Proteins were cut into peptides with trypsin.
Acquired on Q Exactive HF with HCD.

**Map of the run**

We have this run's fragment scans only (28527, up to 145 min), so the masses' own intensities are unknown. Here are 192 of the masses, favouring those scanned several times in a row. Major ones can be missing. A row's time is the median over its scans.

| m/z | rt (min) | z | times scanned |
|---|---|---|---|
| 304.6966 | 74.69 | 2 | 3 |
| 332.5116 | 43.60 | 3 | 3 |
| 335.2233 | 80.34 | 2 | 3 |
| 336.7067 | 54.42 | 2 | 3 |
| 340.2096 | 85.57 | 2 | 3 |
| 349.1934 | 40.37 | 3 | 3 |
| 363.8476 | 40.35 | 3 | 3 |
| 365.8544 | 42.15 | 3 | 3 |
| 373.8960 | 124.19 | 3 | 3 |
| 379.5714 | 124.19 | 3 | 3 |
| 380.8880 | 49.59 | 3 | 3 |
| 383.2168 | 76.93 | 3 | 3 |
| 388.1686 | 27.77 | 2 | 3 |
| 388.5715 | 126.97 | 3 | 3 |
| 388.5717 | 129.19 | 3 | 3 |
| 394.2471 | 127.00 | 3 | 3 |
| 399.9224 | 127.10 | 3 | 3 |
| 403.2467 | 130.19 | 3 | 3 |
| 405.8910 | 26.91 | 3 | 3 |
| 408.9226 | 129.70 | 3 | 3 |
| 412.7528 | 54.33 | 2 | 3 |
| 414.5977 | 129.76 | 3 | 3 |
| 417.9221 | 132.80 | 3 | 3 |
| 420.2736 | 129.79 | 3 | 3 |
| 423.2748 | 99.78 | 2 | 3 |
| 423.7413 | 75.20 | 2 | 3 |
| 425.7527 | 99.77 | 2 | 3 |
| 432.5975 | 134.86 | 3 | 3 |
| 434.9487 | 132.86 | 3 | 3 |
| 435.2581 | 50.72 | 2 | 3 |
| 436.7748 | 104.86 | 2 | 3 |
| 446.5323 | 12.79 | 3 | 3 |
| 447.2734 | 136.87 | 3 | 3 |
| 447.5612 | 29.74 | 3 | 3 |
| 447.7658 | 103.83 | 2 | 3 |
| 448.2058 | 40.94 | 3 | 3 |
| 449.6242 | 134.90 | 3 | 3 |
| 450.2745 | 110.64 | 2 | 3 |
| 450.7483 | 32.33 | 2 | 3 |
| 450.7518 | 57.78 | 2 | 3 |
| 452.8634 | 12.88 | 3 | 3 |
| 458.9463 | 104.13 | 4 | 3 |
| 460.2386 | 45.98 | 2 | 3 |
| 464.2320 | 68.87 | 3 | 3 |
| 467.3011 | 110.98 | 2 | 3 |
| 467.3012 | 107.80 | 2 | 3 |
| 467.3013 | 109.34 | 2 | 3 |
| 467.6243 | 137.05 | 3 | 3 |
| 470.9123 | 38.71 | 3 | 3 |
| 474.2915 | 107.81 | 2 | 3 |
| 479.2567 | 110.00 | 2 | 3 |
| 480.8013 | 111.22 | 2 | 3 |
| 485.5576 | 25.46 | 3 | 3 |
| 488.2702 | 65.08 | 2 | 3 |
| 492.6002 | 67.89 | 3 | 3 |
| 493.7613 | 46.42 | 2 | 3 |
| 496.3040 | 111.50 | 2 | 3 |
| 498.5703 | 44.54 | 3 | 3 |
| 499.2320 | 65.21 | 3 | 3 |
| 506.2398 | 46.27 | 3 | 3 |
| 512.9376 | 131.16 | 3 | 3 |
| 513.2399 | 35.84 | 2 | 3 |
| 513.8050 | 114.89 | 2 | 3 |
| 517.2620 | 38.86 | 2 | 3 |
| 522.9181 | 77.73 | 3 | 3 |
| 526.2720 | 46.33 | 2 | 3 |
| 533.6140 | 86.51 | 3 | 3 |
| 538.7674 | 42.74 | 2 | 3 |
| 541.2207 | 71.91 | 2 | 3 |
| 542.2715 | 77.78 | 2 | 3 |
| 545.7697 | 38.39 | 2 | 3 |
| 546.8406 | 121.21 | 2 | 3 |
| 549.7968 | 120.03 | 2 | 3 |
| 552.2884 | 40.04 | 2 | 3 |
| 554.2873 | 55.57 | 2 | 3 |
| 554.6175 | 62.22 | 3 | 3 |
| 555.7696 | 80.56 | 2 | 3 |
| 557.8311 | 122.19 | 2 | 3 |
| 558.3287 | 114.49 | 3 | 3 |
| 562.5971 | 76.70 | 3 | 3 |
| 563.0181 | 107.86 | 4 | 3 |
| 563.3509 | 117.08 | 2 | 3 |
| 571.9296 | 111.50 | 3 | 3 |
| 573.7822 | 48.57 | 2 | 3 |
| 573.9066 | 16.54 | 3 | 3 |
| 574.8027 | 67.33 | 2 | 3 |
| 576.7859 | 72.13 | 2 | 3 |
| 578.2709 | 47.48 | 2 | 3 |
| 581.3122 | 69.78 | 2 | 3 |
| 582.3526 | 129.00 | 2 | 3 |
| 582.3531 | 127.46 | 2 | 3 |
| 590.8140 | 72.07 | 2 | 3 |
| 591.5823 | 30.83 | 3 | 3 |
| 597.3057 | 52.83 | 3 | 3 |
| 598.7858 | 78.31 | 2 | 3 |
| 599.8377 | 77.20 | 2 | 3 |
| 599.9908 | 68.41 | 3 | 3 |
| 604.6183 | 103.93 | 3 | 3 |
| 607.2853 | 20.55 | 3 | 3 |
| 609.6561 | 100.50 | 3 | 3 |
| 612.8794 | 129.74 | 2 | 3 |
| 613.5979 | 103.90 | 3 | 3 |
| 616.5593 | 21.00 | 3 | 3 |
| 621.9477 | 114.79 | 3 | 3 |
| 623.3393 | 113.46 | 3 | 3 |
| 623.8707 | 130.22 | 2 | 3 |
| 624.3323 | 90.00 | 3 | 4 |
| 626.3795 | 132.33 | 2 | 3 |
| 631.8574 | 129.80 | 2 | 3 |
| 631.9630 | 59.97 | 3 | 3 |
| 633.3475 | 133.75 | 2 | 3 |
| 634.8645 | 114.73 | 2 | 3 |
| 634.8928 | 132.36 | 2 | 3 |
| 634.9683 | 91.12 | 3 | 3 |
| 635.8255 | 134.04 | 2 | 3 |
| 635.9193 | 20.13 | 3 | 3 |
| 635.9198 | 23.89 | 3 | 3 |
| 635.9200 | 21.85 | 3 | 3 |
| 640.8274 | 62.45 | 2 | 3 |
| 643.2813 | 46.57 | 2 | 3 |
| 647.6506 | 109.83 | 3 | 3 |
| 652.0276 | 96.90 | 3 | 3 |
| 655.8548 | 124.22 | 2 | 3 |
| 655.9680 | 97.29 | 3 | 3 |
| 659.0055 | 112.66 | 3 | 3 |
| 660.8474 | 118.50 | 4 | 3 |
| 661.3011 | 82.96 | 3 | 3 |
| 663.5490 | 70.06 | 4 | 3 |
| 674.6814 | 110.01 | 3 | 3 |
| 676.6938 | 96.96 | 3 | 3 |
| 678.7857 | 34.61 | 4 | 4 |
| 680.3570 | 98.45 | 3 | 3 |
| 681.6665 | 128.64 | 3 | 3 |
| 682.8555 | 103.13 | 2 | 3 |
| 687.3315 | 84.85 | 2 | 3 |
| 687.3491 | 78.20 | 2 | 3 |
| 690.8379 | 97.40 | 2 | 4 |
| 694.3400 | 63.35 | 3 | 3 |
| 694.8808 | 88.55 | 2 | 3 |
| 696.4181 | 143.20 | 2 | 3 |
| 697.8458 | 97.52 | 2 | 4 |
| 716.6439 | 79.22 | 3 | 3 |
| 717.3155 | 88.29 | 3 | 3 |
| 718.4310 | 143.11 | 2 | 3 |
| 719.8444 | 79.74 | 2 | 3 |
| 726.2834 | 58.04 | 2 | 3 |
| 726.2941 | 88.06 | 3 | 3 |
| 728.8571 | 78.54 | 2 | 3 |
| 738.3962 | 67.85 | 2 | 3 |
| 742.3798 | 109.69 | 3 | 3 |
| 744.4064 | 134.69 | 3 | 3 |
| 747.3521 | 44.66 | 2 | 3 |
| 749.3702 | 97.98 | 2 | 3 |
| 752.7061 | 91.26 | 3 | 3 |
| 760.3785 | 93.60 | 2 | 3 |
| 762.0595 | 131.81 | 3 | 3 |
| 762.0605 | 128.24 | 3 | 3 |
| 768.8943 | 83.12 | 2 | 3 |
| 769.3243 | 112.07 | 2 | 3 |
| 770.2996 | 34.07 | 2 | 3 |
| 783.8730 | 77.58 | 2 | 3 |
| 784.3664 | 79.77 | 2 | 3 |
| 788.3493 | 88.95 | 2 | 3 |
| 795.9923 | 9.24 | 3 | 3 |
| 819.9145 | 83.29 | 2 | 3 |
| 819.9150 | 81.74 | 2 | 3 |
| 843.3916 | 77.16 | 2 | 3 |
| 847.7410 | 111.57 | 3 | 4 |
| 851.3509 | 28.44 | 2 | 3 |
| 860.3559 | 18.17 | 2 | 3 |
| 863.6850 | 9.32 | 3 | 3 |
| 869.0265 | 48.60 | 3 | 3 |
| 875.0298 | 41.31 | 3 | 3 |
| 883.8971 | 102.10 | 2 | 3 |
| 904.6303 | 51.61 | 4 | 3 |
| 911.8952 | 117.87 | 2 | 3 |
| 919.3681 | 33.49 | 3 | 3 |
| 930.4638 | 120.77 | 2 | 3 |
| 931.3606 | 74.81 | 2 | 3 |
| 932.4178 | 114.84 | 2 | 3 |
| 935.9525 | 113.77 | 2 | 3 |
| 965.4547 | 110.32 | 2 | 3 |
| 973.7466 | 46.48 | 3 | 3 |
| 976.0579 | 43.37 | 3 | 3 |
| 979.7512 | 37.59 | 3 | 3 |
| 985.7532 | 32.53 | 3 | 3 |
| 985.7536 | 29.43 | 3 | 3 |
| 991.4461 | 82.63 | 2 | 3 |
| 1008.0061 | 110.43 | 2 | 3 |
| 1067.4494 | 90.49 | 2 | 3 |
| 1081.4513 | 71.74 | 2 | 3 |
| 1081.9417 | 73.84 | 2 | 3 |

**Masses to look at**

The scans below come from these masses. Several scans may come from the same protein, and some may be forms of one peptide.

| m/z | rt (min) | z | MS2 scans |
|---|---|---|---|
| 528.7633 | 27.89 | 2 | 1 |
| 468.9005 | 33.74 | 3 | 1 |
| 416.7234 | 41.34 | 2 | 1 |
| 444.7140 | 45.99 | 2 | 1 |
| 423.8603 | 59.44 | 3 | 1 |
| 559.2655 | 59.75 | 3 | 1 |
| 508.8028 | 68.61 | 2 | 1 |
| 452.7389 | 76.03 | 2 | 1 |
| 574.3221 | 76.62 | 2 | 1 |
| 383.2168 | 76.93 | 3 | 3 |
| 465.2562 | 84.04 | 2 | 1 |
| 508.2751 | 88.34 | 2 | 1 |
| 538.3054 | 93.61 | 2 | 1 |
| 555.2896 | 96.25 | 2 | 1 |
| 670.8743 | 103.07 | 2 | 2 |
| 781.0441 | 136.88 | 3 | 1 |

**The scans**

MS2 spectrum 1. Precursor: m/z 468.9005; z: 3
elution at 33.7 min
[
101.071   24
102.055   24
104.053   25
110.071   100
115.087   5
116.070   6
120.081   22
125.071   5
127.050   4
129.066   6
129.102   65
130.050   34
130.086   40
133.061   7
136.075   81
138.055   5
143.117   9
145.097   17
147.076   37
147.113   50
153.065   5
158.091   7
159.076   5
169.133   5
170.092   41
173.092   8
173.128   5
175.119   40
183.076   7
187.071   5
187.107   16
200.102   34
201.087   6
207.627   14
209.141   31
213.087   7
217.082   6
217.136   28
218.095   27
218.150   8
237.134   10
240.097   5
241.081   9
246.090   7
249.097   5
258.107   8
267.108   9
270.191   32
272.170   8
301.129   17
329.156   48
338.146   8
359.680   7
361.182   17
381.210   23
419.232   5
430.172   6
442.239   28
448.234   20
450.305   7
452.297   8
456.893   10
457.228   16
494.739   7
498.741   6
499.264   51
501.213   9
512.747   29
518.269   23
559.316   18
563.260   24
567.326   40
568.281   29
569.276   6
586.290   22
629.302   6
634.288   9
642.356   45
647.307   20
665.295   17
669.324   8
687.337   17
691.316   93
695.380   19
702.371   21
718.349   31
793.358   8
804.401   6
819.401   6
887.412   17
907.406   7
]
Peak identities:
E immonium 102.055
H immonium 110.071
y1-H2O 129.102
y1-NH3 130.086
Y immonium 136.075
y1 147.113
y2 218.150
b3 329.156
int AEH 338.146
y6++ 359.680
y3 381.210
int EHY 430.172
b4 442.239
b5 499.264
b10++ 512.747
y4 518.269
b6-H2O 568.281
b6-NH3 569.276
b6 586.290
y5-H2O 629.302
y5 647.307
b7-H2O 669.324
b7 687.337
y6 718.349
y7 819.401
b9 887.412
Ranking:
#1 RGDIGSTAEHYAK: secure

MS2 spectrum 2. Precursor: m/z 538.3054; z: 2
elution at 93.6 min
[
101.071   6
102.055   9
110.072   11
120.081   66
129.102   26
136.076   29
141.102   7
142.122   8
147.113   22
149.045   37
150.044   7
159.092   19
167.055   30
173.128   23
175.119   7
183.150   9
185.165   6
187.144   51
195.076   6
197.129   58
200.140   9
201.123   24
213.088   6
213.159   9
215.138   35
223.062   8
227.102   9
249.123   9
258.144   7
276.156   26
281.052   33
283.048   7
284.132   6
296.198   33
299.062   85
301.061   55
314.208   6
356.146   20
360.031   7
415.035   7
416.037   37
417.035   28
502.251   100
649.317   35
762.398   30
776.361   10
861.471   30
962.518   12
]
Peak identities:
E immonium 102.055
F immonium 120.081
y1-H2O 129.102
y1 147.113
int TV-CO 173.128
int VL-CO 185.165
a2 187.144
b2-H2O 197.129
int TV 201.123
int VL 213.159
b2 215.138
int PE 227.102
y2-H2O 258.144
y2 276.156
b3-H2O 296.198
b3 314.208
int PEE 356.146
y4 502.251
y5 649.317
y6 762.398
y7 861.471
y8 962.518
Ranking:
#1 ITVLFPEEK: secure

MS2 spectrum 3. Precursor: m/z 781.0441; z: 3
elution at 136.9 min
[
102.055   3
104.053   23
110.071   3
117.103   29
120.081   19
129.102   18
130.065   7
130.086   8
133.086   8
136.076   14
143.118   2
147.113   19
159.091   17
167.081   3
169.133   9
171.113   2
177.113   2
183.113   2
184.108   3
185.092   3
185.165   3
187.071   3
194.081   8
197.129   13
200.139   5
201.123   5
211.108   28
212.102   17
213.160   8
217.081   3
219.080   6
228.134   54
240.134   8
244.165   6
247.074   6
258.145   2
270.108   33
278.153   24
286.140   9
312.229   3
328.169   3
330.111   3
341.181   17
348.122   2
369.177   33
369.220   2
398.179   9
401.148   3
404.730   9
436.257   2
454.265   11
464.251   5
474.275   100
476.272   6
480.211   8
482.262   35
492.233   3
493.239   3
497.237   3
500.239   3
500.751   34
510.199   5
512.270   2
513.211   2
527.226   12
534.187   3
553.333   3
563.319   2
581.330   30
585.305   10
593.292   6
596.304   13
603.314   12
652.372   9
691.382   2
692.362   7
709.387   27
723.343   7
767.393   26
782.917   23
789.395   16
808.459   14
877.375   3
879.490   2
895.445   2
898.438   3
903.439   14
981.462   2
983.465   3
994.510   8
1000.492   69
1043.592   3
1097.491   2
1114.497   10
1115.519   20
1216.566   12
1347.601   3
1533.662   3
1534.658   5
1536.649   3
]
Peak identities:
E immonium 102.055
M immonium 104.053
y1-H2O 129.102
y1-NH3 130.086
int VA-CO 143.118
y1 147.113
W immonium 159.091
int PV-CO 169.133
int VA 171.113
int PN-CO 184.108
int VL-CO 185.165
int AD 187.071
int PV 197.129
a2 200.139
b2-NH3 211.108
int PN 212.102
int VL 213.160
int TD 217.081
int DM-CO 219.080
b2 228.134
int DM 247.074
int PGD 270.108
y2 278.153
int VAD 286.140
int VLV 312.229
int PVM 328.169
int DMT-H2O 330.111
int DMT 348.122
int PGDV 369.177
int PNW 398.179
y4 474.275
b5-NH3 480.211
int PGDVL 482.262
y8-NH3++ 492.233
b5 497.237
y8++ 500.751
int DPNW 513.211
int PNWE 527.226
int PGDVLV 581.330
y5-H2O 585.305
b6 596.304
y5 603.314
b7-H2O 691.382
b7-NH3 692.362
b7 709.387
int PNWEPV 723.343
y6 789.395
b8 808.459
b9 879.490
y7 903.439
y8-NH3 983.465
b10 994.510
y8 1000.492
y9 1115.519
y10 1216.566
y11 1347.601
y13 1533.662
Ranking:
#1 VQPGDVLVADMTDPNWEPVMK: secure

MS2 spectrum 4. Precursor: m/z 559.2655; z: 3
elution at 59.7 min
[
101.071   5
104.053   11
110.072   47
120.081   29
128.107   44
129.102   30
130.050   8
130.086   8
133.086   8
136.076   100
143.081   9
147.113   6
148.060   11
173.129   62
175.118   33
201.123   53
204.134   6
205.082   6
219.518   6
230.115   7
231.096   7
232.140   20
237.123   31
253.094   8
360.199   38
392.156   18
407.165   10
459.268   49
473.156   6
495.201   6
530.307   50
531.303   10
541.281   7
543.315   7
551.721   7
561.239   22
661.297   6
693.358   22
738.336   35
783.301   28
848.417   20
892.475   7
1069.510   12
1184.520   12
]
Peak identities:
Q immonium 101.071
H immonium 110.072
F immonium 120.081
Y immonium 136.076
a2 173.129
y1 175.118
b2 201.123
int HD 253.094
y3 360.199
int PGHD 407.165
y4 459.268
y5 530.307
y11++ 661.297
y6 693.358
y13++ 738.336
y9 1069.510
y10 1184.520
Ranking:
#1 VTPGHDFNDYAVGQR: secure

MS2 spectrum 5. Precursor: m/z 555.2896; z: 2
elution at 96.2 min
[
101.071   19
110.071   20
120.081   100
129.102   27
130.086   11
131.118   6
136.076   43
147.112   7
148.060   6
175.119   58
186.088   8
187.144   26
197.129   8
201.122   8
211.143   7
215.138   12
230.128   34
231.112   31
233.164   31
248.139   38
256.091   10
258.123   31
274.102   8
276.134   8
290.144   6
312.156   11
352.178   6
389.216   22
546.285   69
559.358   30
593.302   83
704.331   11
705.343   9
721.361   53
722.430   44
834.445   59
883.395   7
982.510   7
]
Peak identities:
a1 101.071
F immonium 120.081
y1 175.119
int QG 186.088
a2 248.139
b2-H2O 258.123
b2 276.134
y2 290.144
y6-H2O++ 352.178
b3 389.216
parent-H2O++ 546.285
y5 593.302
b6-NH3 704.331
b6 721.361
y7 834.445
Ranking:
#1 QFLQGFVDR: secure

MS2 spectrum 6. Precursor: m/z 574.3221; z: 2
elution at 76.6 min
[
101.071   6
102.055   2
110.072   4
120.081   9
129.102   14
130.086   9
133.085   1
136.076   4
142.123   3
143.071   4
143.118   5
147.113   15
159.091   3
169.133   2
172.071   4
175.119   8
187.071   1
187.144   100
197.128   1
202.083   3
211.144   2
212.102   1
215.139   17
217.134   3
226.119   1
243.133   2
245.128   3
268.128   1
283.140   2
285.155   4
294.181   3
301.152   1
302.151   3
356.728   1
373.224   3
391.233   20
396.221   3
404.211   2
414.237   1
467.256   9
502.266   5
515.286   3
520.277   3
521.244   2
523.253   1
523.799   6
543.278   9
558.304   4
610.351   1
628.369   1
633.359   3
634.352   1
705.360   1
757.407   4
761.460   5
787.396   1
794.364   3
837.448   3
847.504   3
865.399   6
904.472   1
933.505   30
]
Peak identities:
E immonium 102.055
F immonium 120.081
y1-H2O 129.102
y1-NH3 130.086
y1 147.113
a2 187.144
b2-H2O 197.128
b2 215.139
int PF-CO 217.134
int LE 243.133
int PF 245.128
y2 294.181
int GDK 301.152
y3-H2O 373.224
y3 391.233
int IGDK 414.237
y8++ 467.256
y4-H2O 502.266
b5 515.286
y4 520.277
y9++ 523.799
b6-H2O 610.351
b6 628.369
y5 633.359
b7 757.407
y6 761.460
y8 933.505
Ranking:
#1 TIGDKLEPFK: secure

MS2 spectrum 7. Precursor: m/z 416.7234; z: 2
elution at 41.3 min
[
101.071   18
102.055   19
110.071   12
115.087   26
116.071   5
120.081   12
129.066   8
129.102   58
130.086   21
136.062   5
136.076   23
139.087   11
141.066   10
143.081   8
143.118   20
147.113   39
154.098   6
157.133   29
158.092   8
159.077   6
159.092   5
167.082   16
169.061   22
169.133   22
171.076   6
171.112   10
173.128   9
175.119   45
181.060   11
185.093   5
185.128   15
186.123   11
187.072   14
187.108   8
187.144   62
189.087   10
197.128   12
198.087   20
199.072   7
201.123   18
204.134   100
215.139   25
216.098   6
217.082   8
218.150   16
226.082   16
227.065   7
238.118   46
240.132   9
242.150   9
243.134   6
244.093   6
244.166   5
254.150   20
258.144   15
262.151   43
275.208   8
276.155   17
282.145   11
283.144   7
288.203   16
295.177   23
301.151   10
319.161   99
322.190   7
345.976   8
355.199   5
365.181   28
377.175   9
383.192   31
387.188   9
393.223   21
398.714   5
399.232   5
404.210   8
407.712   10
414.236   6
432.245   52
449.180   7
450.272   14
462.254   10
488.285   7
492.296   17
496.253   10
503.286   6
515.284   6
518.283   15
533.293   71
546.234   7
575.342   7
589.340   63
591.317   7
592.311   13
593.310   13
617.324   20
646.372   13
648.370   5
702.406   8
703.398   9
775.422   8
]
Peak identities:
a1 102.055
y1-H2O 129.102
y1-NH3 130.086
y1 147.113
a2 159.077
b2-H2O 169.061
y2-H2O 186.123
b2 187.072
y2-NH3 187.108
y2 204.134
y5-H2O++ 258.144
b3-H2O 282.145
y3-H2O 301.151
y3 319.161
b4-H2O 383.192
int TIDG 387.188
y4-H2O 414.236
y4 432.245
y5-H2O 515.284
y5 533.293
y6 646.372
y7 703.398
Ranking:
#1 EGLTIDGK: secure

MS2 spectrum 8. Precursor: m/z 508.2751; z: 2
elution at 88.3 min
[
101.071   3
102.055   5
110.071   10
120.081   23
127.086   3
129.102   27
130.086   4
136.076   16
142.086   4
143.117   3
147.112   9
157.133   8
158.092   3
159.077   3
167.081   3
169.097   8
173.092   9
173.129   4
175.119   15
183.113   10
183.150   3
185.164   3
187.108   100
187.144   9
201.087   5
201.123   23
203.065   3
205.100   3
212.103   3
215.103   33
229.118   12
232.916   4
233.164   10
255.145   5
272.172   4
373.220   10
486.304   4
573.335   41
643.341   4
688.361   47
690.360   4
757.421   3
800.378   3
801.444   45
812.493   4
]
Peak identities:
y1-NH3 158.092
int SL-CO 173.129
y1 175.119
int SL-H2O 183.113
a2 187.108
int SL 201.123
int DS 203.065
b2 215.103
int LD 229.118
y2-NH3 255.145
y2 272.172
y3 373.220
y4 486.304
y5 573.335
y6 688.361
y7 801.444
Ranking:
#1 DVLDSLTPR: secure

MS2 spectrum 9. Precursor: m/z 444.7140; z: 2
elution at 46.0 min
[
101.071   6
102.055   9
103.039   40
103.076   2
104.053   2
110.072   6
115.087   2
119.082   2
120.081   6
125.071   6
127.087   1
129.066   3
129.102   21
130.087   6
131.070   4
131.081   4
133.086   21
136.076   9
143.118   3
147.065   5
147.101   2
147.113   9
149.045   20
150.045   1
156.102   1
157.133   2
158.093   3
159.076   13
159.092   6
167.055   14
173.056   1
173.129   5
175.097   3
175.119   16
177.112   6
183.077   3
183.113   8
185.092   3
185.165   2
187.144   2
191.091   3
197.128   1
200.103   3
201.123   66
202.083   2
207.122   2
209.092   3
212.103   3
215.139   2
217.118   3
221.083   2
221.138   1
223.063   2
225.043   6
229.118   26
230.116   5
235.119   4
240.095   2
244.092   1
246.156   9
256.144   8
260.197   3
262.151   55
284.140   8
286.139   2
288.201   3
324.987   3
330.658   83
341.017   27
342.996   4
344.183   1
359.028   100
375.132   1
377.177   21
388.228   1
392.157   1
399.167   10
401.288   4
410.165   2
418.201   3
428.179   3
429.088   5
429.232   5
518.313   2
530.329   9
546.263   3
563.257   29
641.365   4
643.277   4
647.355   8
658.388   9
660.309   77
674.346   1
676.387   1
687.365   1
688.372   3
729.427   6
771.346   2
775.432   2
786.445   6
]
Peak identities:
E immonium 102.055
y1-NH3 158.093
W immonium 159.092
y1 175.119
a2 201.123
b2 229.118
int PW-CO 256.144
y2 262.151
int PW 284.140
y5++ 330.658
y3 377.177
int PWD 399.167
y4 563.257
y5-NH3 643.277
y5 660.309
y6-H2O 771.346
Ranking:
#1 VEPWDSR: secure

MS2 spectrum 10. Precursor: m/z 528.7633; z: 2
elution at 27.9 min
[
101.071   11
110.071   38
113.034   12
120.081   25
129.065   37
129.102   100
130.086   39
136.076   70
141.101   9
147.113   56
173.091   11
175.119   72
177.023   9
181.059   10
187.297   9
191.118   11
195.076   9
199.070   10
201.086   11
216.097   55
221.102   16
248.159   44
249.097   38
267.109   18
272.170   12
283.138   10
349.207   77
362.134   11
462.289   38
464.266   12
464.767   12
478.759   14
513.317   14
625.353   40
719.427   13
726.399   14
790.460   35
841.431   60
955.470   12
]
Peak identities:
y1-H2O 129.102
y1-NH3 130.086
Y immonium 136.076
y1 147.113
b2-NH3 199.070
b2 216.097
y2 248.159
y3 349.207
y4 462.289
y5 625.353
y6 726.399
y7 841.431
y8 955.470
Ranking:
#1 TNDTYLTTK: secure

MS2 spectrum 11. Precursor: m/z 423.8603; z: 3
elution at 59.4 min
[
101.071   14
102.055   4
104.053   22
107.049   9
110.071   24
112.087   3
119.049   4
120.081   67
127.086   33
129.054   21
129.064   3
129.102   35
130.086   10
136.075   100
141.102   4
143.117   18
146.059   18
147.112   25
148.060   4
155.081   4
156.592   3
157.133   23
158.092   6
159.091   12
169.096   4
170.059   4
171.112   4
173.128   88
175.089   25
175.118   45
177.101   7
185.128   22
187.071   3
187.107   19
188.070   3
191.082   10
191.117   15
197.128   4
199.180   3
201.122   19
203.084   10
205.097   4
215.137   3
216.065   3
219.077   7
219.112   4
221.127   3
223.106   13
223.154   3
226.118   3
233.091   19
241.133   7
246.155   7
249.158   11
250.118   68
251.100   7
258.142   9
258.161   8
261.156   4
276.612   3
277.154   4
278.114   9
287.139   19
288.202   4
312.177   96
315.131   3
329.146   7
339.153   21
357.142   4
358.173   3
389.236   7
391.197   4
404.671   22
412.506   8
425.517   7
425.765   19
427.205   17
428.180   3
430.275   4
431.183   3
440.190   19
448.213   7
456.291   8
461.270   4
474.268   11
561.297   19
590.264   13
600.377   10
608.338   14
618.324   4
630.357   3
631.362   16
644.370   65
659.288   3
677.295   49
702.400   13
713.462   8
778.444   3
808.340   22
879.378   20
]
Peak identities:
M immonium 104.053
H immonium 110.071
R-NH3 immonium 112.087
Y immonium 136.075
y2++ 156.592
y1-NH3 158.092
y1 175.118
y3-H2O++ 205.097
a2 250.118
b2 278.114
y2 312.177
y5++ 339.153
b3 391.197
y6++ 404.671
y3 427.205
y7-H2O++ 431.183
y7++ 440.190
y4 590.264
y5-H2O 659.288
y5 677.295
y6 808.340
y7 879.378
Ranking:
#1 NYLAMSYDHR: secure

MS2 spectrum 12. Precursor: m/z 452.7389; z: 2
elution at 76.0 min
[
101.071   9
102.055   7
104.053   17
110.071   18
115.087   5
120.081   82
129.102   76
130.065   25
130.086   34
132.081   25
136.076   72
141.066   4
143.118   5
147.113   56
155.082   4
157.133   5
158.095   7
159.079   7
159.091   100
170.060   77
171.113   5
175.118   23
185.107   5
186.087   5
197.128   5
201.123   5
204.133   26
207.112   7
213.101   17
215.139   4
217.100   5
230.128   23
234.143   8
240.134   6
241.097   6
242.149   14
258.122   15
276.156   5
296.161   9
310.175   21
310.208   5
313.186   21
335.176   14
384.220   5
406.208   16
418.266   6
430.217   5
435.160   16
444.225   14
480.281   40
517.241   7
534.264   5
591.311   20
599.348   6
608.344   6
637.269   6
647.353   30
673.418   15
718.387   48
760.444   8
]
Peak identities:
Q immonium 101.071
M immonium 104.053
y1-H2O 129.102
y1-NH3 130.086
y1 147.113
W immonium 159.091
y2 204.133
a2 230.128
b2 258.122
int ALQ 313.186
y3 335.176
int ALQA 384.220
y4 406.208
parent-NH3++ 444.225
y5-NH3 517.241
y5 534.264
y6 647.353
y7 718.387
Ranking:
#1 WALQAMGK: secure

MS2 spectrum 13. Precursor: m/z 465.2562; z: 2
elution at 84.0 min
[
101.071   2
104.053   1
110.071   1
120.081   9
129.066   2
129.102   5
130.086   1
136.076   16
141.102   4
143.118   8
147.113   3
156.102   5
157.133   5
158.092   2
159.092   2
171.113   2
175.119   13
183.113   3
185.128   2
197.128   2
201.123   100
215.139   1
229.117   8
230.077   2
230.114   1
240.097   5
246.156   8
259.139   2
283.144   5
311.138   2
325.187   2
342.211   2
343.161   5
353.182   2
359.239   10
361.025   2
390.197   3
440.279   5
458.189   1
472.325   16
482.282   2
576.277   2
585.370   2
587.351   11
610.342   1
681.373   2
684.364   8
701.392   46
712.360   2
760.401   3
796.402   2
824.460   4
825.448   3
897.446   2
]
Peak identities:
int LA-CO 157.133
y1-NH3 158.092
y1 175.119
int LA 185.128
a2 201.123
b2 229.117
int ND 230.077
y2 246.156
y3-NH3 342.211
b3 343.161
y3 359.239
b4 458.189
y4 472.325
y5 587.351
y6 701.392
Ranking:
#1 DINDLLAR: secure

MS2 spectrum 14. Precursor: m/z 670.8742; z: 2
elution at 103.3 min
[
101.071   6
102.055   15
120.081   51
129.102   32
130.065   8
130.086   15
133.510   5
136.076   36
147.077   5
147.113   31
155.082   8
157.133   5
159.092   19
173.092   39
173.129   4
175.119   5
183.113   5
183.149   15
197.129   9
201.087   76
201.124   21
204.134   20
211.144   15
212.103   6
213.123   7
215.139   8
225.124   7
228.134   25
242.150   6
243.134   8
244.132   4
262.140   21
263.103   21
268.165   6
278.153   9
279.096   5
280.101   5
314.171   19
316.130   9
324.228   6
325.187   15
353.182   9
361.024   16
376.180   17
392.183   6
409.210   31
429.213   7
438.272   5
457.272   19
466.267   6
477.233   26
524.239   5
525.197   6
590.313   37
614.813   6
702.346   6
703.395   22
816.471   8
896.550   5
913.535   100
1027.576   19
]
Peak identities:
E immonium 102.055
y1-H2O 129.102
y1-NH3 130.086
y1 147.113
a2 173.092
int PL-CO 183.149
int LT-H2O 197.129
b2 201.087
y2 204.134
int PL 211.144
int NP 212.103
int LT 215.139
int EI-H2O 225.124
int IN 228.134
int EI 243.134
b3 314.171
int PLI 324.228
int INP 325.187
y4 376.180
int INPL 438.272
y9++ 457.272
y5 477.233
y6 590.313
y7 703.395
y9 913.535
y10 1027.576
Ranking:
#1 AEINPLILTGDGK: secure

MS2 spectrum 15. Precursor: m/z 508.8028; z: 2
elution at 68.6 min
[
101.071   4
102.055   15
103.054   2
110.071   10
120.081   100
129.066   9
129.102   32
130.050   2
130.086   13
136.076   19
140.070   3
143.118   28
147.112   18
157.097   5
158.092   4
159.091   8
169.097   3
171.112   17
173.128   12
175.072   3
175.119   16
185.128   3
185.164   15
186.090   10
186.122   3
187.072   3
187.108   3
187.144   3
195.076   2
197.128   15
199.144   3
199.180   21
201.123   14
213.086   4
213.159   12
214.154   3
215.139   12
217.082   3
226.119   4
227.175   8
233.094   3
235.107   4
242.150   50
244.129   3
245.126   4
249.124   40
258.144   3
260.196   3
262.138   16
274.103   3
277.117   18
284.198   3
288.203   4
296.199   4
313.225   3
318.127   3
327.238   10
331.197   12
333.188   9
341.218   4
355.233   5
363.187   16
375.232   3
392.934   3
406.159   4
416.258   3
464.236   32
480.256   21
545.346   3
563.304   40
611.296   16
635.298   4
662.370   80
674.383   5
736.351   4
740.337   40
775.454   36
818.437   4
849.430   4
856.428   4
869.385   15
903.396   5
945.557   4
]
Peak identities:
a2 101.071
b2 129.066
y1-H2O 129.102
y1-NH3 130.086
y1 147.112
a3 214.154
b3 242.150
y2-H2O 244.129
y2 262.138
int GLI 284.198
int TTD 318.127
a4 327.238
b4 355.233
y3 363.187
y4 464.236
y5 563.304
y6 662.370
y7 775.454
y9 945.557
Ranking:
#1 AGLIVVTTDK: secure

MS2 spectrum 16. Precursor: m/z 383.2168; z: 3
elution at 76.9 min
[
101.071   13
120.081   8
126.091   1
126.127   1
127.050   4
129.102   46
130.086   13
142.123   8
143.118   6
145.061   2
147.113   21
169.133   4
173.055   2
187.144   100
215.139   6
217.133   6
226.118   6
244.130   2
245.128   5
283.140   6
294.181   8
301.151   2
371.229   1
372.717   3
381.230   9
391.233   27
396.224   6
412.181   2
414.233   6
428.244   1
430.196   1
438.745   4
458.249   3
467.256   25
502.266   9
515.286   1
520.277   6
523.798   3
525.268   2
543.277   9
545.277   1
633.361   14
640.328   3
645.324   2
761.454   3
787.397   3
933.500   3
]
Same neutral mass as scan 6, at another charge and at about the same time. Shared peaks include that scan's y2, y3, y4, y5, y6, y8, y8++ and y9++.
Peak identities:
F immonium 120.081
y1-H2O 129.102
y1-NH3 130.086
int GD-CO 145.061
y1 147.113
int GD 173.055
a2 187.144
b2 215.139
int PF-CO 217.133
int DK 244.130
int PF 245.128
y2 294.181
int GDK 301.151
int KLE 371.229
y6-NH3++ 372.717
y6++ 381.230
y3 391.233
int IGDK 414.233
y7++ 438.745
y8-H2O++ 458.249
y8++ 467.256
y4-H2O 502.266
b5 515.286
y4 520.277
y9++ 523.798
y5 633.361
y6 761.454
y8 933.500
Ranking:
#1 TIGDKLEPFK: secure

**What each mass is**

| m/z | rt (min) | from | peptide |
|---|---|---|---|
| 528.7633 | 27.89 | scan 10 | TNDTYLTTK |
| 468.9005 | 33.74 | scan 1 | RGDIGSTAEHYAK |
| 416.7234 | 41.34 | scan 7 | EGLTIDGK |
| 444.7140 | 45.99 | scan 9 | VEPWDSR |
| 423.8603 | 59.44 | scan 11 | NYLAMSYDHR |
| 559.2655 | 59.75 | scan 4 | VTPGHDFNDYAVGQR |
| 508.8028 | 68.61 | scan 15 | AGLIVVTTDK |
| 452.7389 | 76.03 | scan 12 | WALQAMGK |
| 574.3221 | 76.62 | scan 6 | TIGDKLEPFK |
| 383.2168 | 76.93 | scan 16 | TIGDKLEPFK |
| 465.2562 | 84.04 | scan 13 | DINDLLAR |
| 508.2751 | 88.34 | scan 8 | DVLDSLTPR |
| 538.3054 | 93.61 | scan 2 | ITVLFPEEK |
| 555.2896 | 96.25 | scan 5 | QFLQGFVDR |
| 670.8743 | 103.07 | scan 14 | AEINPLILTGDGK |
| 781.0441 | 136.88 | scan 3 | VQPGDVLVADMTDPNWEPVMK |